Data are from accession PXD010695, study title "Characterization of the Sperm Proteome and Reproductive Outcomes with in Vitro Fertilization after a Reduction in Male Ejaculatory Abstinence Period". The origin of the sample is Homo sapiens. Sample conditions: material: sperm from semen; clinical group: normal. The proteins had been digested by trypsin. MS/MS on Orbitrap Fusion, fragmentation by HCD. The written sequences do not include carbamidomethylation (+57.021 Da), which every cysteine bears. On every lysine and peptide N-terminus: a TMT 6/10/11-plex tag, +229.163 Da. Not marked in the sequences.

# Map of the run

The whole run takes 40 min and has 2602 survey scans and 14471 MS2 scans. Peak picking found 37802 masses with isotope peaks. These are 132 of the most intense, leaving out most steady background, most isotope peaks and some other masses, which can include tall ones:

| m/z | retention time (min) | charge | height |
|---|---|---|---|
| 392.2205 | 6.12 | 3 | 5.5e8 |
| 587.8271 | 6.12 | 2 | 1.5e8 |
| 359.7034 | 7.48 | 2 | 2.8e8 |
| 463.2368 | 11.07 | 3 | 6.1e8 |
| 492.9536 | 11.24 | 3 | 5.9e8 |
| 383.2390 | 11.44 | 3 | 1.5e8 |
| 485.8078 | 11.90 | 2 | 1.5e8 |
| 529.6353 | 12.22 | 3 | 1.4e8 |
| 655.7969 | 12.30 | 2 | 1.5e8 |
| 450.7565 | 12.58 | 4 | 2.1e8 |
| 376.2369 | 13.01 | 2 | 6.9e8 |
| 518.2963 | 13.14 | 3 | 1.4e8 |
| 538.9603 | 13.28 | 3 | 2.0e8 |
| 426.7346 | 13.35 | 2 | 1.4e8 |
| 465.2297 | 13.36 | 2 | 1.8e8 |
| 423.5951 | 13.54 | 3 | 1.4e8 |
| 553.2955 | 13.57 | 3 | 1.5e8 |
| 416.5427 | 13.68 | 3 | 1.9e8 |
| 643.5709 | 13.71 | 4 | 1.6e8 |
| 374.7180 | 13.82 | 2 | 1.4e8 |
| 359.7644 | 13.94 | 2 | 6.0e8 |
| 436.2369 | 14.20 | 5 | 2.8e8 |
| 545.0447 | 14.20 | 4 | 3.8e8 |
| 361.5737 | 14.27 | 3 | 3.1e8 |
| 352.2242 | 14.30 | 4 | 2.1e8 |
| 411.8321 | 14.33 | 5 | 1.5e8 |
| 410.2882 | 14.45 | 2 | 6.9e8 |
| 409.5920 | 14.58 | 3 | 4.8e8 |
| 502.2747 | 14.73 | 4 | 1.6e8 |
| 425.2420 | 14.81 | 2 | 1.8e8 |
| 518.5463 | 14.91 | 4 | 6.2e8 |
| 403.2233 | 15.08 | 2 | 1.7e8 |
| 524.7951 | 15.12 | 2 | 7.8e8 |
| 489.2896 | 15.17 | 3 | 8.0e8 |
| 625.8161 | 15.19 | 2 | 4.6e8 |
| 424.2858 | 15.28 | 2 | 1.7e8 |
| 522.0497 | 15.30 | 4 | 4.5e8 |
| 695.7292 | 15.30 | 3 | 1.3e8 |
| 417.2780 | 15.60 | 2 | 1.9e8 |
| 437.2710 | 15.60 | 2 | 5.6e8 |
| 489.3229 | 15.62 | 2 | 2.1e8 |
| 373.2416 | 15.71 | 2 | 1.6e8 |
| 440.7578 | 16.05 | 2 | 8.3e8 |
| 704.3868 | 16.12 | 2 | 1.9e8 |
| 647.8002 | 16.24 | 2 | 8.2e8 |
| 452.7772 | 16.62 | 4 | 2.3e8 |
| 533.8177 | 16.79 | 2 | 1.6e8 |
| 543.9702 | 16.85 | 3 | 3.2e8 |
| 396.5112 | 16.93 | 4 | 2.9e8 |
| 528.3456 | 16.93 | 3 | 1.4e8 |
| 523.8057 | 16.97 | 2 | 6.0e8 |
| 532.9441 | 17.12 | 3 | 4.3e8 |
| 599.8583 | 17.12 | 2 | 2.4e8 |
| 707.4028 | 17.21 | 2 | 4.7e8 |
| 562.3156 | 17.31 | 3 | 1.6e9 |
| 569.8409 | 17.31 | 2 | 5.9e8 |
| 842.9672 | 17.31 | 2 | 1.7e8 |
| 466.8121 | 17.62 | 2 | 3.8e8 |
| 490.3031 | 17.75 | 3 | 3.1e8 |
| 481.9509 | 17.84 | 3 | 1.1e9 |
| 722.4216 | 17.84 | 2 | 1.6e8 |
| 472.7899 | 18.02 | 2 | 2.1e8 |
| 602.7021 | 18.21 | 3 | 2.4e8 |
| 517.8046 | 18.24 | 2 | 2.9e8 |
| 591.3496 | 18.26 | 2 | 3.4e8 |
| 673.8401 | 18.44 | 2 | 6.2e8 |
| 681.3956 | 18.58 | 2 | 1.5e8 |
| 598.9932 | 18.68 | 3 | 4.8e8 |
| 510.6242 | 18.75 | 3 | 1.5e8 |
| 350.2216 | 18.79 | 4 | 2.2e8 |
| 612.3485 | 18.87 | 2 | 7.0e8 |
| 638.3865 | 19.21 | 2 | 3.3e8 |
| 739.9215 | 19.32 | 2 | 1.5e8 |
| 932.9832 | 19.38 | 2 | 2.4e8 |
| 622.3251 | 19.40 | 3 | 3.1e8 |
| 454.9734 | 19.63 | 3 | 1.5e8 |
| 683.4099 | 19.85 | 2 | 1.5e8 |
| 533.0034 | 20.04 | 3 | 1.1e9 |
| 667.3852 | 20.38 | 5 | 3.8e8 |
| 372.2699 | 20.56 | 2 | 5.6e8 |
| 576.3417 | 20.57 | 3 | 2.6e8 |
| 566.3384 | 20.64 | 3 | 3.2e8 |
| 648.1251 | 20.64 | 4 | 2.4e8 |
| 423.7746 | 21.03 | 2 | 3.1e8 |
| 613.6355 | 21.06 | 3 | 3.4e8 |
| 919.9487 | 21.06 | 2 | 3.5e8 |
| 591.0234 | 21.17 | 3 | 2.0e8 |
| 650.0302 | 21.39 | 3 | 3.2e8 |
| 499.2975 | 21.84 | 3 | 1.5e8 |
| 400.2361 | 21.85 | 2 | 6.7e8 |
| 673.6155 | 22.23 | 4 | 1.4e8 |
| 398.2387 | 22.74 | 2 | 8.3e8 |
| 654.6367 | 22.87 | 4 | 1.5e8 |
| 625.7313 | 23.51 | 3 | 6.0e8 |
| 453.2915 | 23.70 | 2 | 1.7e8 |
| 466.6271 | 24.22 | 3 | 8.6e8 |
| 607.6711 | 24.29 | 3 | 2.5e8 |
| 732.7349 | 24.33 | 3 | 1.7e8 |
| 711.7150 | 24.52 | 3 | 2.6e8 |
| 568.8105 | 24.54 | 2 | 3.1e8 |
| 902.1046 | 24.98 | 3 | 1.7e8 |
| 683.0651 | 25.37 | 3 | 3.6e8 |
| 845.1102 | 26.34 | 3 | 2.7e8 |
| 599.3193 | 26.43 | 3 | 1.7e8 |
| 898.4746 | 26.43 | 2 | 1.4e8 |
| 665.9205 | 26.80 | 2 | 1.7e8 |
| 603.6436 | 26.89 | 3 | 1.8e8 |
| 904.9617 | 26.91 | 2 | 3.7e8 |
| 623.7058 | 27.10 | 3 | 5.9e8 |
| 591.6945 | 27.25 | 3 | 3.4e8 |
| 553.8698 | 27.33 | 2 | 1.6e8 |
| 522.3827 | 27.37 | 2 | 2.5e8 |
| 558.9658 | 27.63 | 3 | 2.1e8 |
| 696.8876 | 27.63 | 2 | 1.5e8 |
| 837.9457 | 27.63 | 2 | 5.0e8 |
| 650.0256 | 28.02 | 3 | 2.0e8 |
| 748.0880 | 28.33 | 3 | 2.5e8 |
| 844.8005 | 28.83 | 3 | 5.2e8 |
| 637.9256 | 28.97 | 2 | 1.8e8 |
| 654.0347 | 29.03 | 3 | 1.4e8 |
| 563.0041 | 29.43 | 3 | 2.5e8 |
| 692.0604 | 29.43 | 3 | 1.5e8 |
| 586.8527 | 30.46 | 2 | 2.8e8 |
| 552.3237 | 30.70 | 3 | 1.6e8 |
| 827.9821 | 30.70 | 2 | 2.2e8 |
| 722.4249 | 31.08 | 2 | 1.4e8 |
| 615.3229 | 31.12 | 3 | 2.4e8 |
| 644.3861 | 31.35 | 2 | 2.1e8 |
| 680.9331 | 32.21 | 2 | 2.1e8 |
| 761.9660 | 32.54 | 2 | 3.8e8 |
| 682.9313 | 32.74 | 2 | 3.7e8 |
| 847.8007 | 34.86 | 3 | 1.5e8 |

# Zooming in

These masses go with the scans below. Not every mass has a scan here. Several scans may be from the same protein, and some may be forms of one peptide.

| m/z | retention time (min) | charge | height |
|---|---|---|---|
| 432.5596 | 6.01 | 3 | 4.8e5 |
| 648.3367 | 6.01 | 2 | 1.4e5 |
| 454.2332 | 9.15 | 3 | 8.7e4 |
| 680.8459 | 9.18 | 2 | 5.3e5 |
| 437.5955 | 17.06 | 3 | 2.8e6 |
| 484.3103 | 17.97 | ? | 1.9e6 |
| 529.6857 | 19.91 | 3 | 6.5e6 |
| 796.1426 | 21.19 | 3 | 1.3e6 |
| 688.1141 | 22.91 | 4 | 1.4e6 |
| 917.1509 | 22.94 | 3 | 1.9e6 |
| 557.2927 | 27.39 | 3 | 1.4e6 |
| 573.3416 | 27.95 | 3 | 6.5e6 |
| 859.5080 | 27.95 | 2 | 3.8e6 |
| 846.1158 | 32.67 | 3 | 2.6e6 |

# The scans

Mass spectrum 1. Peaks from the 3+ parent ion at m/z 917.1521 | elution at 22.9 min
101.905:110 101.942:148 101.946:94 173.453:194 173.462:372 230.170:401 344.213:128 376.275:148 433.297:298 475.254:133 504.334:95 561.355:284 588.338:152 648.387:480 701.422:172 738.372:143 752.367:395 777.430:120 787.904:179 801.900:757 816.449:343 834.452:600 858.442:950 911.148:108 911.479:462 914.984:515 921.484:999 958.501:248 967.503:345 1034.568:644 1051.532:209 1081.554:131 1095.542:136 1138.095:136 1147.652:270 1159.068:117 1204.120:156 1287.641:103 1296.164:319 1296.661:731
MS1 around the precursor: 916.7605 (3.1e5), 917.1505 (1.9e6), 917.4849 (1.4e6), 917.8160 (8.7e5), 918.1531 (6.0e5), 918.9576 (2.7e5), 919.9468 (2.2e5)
Peptide call: NMIIDRENQCVIISGESGAGK - 0.99
Peaks accounted for: 230.170 (intact tag) | 344.213 (b1+) | 376.275 (y1+) | 433.297 (y2+) | 475.254 (b2+) | 504.334 (y3+) | 561.355 (y4+) | 588.338 (b3+) | 648.387 (y5+) | 701.422 (b4+) | 752.367 (b10++) | 777.430 (y6+) | 801.900 (b11++) | 816.449 (b5+) | 834.452 (y7+) | 858.442 (b12++) | 911.148 (precursor-H2O+++) | 911.479 (precursor-NH3+++) | 914.984 (b13++) | 921.484 (y8+) | 958.501 (b14++) | 967.503 (y16++) | 1034.568 (y9+) | 1051.532 (b16++) | 1081.554 (y18++) | 1138.095 (y19++) | 1147.652 (y10+) | 1159.068 (b19++)

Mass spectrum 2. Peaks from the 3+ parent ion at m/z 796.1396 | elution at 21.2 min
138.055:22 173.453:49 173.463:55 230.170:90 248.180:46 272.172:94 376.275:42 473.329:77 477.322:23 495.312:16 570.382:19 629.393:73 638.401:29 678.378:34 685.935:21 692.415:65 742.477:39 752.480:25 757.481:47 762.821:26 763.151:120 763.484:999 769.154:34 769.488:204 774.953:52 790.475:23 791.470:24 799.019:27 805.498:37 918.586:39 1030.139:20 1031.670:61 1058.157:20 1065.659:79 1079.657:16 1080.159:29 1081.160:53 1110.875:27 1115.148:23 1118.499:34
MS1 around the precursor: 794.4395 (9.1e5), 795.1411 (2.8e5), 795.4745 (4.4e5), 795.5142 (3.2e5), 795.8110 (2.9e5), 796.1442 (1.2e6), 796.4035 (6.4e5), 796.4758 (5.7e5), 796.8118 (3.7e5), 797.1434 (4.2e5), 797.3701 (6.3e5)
Peptide call: KES[+79.9663]KDILISQTK - 0.98
Peaks accounted for: 230.170 (intact tag) | 376.275 (y1+) | 477.322 (y2+) | 629.393 (b5-H3PO4++) | 678.378 (b5++) | 685.935 (b6-H3PO4++) | 692.415 (y4+) | 742.477 (b7-H3PO4++) | 752.480 (y9++) | 763.484 (precursor-H3PO4+++) | 790.475 (precursor-NH3+++) | 791.470 (b7++) | 799.019 (b8-H3PO4++) | 805.498 (y5+) | 918.586 (y6+) | 1031.670 (y7+)

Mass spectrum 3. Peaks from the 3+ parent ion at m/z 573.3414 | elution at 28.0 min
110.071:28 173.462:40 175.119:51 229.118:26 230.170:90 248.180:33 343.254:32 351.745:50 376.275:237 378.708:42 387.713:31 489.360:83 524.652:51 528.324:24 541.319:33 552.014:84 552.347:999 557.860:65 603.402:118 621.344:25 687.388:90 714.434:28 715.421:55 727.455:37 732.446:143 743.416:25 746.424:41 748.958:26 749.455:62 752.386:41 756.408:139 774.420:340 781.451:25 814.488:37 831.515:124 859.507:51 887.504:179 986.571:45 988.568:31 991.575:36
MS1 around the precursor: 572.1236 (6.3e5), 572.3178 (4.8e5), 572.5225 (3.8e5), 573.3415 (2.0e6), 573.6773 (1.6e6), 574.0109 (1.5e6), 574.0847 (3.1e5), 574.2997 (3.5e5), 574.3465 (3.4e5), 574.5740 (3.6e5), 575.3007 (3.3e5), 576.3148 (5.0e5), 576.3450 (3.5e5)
Peptide call: ITENSIVENLK - 0.99
Peaks accounted for: 229.118 (internal-VE) | 230.170 (intact tag) | 343.254 (b1+) | 376.275 (y1+) | 489.360 (y2+) | 603.402 (y3+) | 687.388 (b4+) | 714.434 (y4-H2O+) | 715.421 (y4-NH3+) | 732.446 (y4+) | 746.424 (a5+) | 756.408 (b5-H2O+) | 774.420 (b5+) | 814.488 (y5-NH3+) | 831.515 (y5+) | 859.507 (precursor++) | 887.504 (b6+) | 986.571 (b7+)

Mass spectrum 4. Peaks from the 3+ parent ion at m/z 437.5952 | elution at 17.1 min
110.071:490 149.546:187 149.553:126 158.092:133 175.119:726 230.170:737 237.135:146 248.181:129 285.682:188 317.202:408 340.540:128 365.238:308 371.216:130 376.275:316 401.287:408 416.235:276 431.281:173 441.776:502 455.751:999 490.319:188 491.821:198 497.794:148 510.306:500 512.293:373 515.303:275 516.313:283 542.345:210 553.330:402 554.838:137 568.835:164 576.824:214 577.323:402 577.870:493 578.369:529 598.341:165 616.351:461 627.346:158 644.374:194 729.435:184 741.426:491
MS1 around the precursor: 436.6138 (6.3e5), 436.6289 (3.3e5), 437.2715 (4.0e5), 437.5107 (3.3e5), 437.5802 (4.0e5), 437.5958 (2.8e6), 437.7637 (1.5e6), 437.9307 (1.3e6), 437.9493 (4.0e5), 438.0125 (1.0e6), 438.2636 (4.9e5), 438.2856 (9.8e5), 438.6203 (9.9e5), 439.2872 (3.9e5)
Peptide call: SPRPQDLIR - 0.99
Peaks accounted for: 158.092 (y1-NH3+) | 175.119 (y1+) | 230.170 (intact tag) | 285.682 (b3++) | 317.202 (b1+) | 371.216 (y6++) | 401.287 (y3+) | 455.751 (b6++) | 497.794 (y8++) | 512.293 (b7++) | 516.313 (y4+) | 553.330 (b3-NH3+) | 568.835 (b8++) | 627.346 (y5-NH3+) | 644.374 (y5+) | 741.426 (y6+)

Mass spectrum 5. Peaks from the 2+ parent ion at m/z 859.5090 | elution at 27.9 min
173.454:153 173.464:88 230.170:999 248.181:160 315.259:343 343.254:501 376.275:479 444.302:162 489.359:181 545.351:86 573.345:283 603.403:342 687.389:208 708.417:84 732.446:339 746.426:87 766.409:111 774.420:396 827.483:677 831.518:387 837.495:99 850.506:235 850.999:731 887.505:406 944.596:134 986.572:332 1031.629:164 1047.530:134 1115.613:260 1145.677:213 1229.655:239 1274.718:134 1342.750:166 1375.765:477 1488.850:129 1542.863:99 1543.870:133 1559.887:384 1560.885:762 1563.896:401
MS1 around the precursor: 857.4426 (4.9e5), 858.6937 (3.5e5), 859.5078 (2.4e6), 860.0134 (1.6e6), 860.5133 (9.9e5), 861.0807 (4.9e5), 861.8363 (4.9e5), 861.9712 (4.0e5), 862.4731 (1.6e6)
Same neutral mass as scan 3, at another charge and at about the same time. The peaks in common include that scan's b5+, b6+, b7+, y1+, y2+, y3+, y4+ and y5+.
Peptide call: ITENSIVENLK - 0.99
Peaks accounted for: 230.170 (intact tag) | 315.259 (a1+) | 343.254 (b1+) | 376.275 (y1+) | 444.302 (b2+) | 489.359 (y2+) | 545.351 (a3+) | 573.345 (b3+) | 603.403 (y3+) | 687.389 (b4+) | 732.446 (y4+) | 746.426 (a5+) | 774.420 (b5+) | 831.518 (y5+) | 850.506 (precursor-H2O++) | 850.999 (precursor-NH3++) | 887.505 (b6+) | 944.596 (y6+) | 986.572 (b7+) | 1031.629 (y7+) | 1115.613 (b8+) | 1145.677 (y8+) | 1229.655 (b9+) | 1274.718 (y9+) | 1342.750 (b10+) | 1375.765 (y10+)

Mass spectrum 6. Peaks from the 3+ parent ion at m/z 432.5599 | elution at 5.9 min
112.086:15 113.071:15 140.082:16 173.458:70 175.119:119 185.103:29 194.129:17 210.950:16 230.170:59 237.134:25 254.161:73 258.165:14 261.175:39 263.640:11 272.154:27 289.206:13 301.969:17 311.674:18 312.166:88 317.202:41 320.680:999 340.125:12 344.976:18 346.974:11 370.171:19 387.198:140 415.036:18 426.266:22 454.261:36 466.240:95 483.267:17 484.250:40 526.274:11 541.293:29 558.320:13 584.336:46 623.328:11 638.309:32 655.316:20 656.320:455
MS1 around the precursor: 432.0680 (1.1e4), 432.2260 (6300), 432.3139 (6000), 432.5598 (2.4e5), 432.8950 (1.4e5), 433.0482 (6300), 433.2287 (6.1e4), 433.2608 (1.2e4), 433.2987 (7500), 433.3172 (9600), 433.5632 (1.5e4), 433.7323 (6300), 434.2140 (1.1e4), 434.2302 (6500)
Peptide call: SHSDPRPDR - 0.99
Peaks accounted for: 112.086 (imm(R-NH3)) | 175.119 (y1+) | 230.170 (intact tag) | 254.161 (internal-PR) | 263.640 (y4-NH3++) | 272.154 (y4++) | 289.206 (a1+) | 311.674 (y5-H2O++) | 312.166 (y5-NH3++) | 317.202 (b1+) | 320.680 (y5++) | 340.125 (internal-HSD) | 370.171 (y3-NH3+) | 387.198 (y3+) | 426.266 (a2+) | 454.261 (b2+) | 466.240 (internal-DPRP) | 526.274 (y4-NH3+) | 541.293 (b3+) | 623.328 (y5-NH3+) | 638.309 (b4-H2O+) | 656.320 (b4+)

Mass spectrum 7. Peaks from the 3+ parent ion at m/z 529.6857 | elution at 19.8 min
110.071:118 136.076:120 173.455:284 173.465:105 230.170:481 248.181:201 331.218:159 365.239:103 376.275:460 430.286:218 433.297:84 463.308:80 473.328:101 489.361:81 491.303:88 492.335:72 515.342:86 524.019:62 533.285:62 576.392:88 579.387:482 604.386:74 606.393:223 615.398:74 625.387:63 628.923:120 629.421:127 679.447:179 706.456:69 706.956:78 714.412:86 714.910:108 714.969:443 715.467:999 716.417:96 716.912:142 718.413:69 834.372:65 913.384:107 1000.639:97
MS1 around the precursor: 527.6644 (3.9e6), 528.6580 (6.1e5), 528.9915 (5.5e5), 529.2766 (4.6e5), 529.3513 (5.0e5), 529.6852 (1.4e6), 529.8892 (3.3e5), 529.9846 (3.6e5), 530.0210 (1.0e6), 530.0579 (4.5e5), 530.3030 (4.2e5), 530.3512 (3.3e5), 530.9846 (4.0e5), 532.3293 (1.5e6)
Peptide call: TVPVKIDK - 0.99
Peaks accounted for: 230.170 (intact tag) | 331.218 (b1+) | 376.275 (y1+) | 430.286 (b2+) | 491.303 (y2+) | 492.335 (b5++) | 579.387 (y6++) | 604.386 (y3+) | 606.393 (b7++) | 628.923 (y7++) | 629.421 (y7++ iso1)

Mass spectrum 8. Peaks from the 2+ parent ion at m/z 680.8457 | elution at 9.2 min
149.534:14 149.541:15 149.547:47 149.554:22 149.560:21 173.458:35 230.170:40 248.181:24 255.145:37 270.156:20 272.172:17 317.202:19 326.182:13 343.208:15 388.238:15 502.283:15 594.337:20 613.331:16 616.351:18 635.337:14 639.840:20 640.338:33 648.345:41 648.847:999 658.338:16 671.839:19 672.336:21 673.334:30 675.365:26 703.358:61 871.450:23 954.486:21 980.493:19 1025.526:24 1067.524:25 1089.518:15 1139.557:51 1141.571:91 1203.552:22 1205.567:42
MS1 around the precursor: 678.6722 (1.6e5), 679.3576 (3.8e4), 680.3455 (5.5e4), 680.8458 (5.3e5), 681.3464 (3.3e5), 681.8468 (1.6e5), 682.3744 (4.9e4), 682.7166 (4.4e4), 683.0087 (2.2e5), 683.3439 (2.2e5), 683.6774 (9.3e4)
Peptide call: SANSNPAM[+15.9949]APR - 0.90
Peaks accounted for: 230.170 (intact tag) | 255.145 (y2-NH3+) | 272.172 (y2+) | 317.202 (b1+) | 326.182 (y3-NH3+) | 343.208 (y3+) | 388.238 (b2+) | 502.283 (b3+) | 594.337 (y6-CH4SO+) | 648.847 (precursor-CH4SO++) | 658.338 (y6+) | 671.839 (precursor-H2O++) | 672.336 (precursor-NH3++) | 675.365 (a5+) | 703.358 (b5+) | 871.450 (b7+) | 954.486 (b8-CH4SO+) | 980.493 (y10-CH4SO+) | 1025.526 (b9-CH4SO+) | 1089.518 (b9+)

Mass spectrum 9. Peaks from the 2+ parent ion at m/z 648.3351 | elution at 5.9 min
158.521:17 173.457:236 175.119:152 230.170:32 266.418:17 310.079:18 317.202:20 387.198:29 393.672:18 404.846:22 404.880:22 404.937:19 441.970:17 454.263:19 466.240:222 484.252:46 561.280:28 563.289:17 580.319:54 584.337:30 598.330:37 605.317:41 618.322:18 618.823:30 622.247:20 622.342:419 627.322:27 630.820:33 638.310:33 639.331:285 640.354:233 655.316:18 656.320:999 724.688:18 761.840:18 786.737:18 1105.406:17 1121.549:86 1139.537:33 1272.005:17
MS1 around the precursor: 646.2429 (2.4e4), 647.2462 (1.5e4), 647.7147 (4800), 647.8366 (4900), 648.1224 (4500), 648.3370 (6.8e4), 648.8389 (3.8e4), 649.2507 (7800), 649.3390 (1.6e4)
Same neutral mass as scan 6, in a different charge state and at about the same time. Shared peaks include scan 6's b1+, b2+, b4+, y1+ and y3+.
Peptide call: SHSDPRPDR - 0.90
Peaks accounted for: 175.119 (y1+) | 230.170 (intact tag) | 317.202 (b1+) | 387.198 (y3+) | 454.263 (b2+) | 466.240 (internal-DPRP) | 561.280 (b8++) | 622.342 (y5-H2O+) | 638.310 (b4-H2O+) | 639.331 (precursor-H2O++) | 640.354 (y5+) | 656.320 (b4+) | 1121.549 (b8+)

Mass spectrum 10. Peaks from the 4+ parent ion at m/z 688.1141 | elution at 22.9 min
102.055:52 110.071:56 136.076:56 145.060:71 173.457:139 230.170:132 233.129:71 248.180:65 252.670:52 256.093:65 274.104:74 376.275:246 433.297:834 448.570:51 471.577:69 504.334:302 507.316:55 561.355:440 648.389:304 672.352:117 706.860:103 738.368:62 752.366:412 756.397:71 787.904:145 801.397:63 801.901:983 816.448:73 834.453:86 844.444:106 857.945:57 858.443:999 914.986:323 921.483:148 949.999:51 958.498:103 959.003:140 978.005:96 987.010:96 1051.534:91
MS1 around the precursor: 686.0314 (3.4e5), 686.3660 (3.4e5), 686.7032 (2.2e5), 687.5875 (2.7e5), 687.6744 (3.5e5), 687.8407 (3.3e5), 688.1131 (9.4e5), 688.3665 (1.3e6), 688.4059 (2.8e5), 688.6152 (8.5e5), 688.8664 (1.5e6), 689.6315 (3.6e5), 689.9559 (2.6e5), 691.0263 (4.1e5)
Same neutral mass as scan 1, at another charge and at about the same time. Shared peaks include scan 1's b16++, y1+, y2+, y3+, y4+, y5+, y7+ and y8+.
Peptide call: NMIIDRENQCVIISGESGAGK - 0.99
Peaks accounted for: 102.055 (imm(E)) | 145.060 (internal-SG) | 230.170 (intact tag) | 252.670 (y3++) | 256.093 (internal-SGE-H2O) | 274.104 (internal-SGE) | 376.275 (y1+) | 433.297 (y2+) | 504.334 (y3+) | 561.355 (y4+) | 648.389 (y5+) | 672.352 (b9++) | 752.366 (b10++) | 801.901 (b11++) | 816.448 (b5+) | 834.453 (y7+) | 858.443 (b12++) | 914.986 (b13++) | 921.483 (y8+) | 958.498 (b14++) | 959.003 (b14++ iso1) | 978.005 (b15-H2O++) | 987.010 (b15++) | 1051.534 (b16++)

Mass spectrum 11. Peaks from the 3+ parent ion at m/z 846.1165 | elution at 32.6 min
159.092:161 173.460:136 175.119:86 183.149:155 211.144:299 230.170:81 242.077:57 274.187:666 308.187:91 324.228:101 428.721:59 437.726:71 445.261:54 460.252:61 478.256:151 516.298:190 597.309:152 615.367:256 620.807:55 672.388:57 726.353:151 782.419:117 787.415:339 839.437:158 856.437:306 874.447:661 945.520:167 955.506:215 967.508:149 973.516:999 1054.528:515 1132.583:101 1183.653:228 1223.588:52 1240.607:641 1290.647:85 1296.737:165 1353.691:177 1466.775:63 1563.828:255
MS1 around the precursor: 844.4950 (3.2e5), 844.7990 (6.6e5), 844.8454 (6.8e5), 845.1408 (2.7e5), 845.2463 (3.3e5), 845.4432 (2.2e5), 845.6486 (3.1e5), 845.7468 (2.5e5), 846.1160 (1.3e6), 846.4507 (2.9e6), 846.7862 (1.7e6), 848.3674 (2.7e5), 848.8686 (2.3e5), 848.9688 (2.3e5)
Peptide call: SQAVGDSVPLIWSQLEHADVR - 0.99
Peaks accounted for: 159.092 (imm(W)) | 175.119 (y1+) | 183.149 (internal-PL-CO) | 211.144 (internal-PL) | 230.170 (intact tag) | 274.187 (y2+) | 324.228 (internal-PLI) | 445.261 (b2+) | 460.252 (y4+) | 516.298 (b3+) | 597.309 (y5+) | 615.367 (b4+) | 620.807 (y10++) | 672.388 (b5+) | 726.353 (y6+) | 782.419 (y13++) | 787.415 (b6+) | 839.437 (y7+) | 856.437 (b7-H2O+) | 874.447 (b7+) | 945.520 (a8+) | 955.506 (b8-H2O+) | 973.516 (b8+) | 1054.528 (y9+) | 1183.653 (b10+) | 1223.588 (y10-NH3+) | 1240.607 (y10+) | 1296.737 (b11+) | 1353.691 (y11+) | 1466.775 (y12+) | 1563.828 (y13+)

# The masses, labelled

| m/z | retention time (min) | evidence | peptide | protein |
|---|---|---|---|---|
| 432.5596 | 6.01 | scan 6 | SHSDPRPDR | GARIN5B |
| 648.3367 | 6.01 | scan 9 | SHSDPRPDR | GARIN5B |
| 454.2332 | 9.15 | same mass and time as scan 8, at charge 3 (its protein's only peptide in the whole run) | SANSNPAM[+15.9949]APR | SST (rests on one peptide) |
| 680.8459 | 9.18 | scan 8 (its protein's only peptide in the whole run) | SANSNPAM[+15.9949]APR | SST (rests on one peptide) |
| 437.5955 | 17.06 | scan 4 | SPRPQDLIR | SRP68 |
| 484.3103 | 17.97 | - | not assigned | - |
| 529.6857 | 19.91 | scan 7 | TVPVKIDK | SRP68 |
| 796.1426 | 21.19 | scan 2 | KES[+79.9663]KDILISQTK | GARIN5B |
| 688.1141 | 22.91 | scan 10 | NMIIDRENQCVIISGESGAGK | MYO1E |
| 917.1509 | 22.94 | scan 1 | NMIIDRENQCVIISGESGAGK | MYO1E |
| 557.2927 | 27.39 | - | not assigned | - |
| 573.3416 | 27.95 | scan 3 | ITENSIVENLK | MYO1E |
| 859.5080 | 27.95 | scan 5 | ITENSIVENLK | MYO1E |
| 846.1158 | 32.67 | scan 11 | SQAVGDSVPLIWSQLEHADVR | GARIN5B |

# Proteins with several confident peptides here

- Scans 1, 3, 5 and 10: 2 peptides of Unconventional myosin-Ie (MYO1E, Q12965). These scans cover residues 30-40 and 98-118 of its 1108 residues.
- Scans 2, 6, 9 and 11: 3 peptides of Golgi-associated RAB2 interactor protein 5B (GARIN5B, Q8N5Q1). These scans cover residues 226-246, 254-262 and 618-629 of its 922 residues.
- Scans 4 and 7: 2 peptides of Signal recognition particle subunit SRP68 (SRP68, Q9UHB9). These scans cover residues 302-309 and 418-426 of its 627 residues.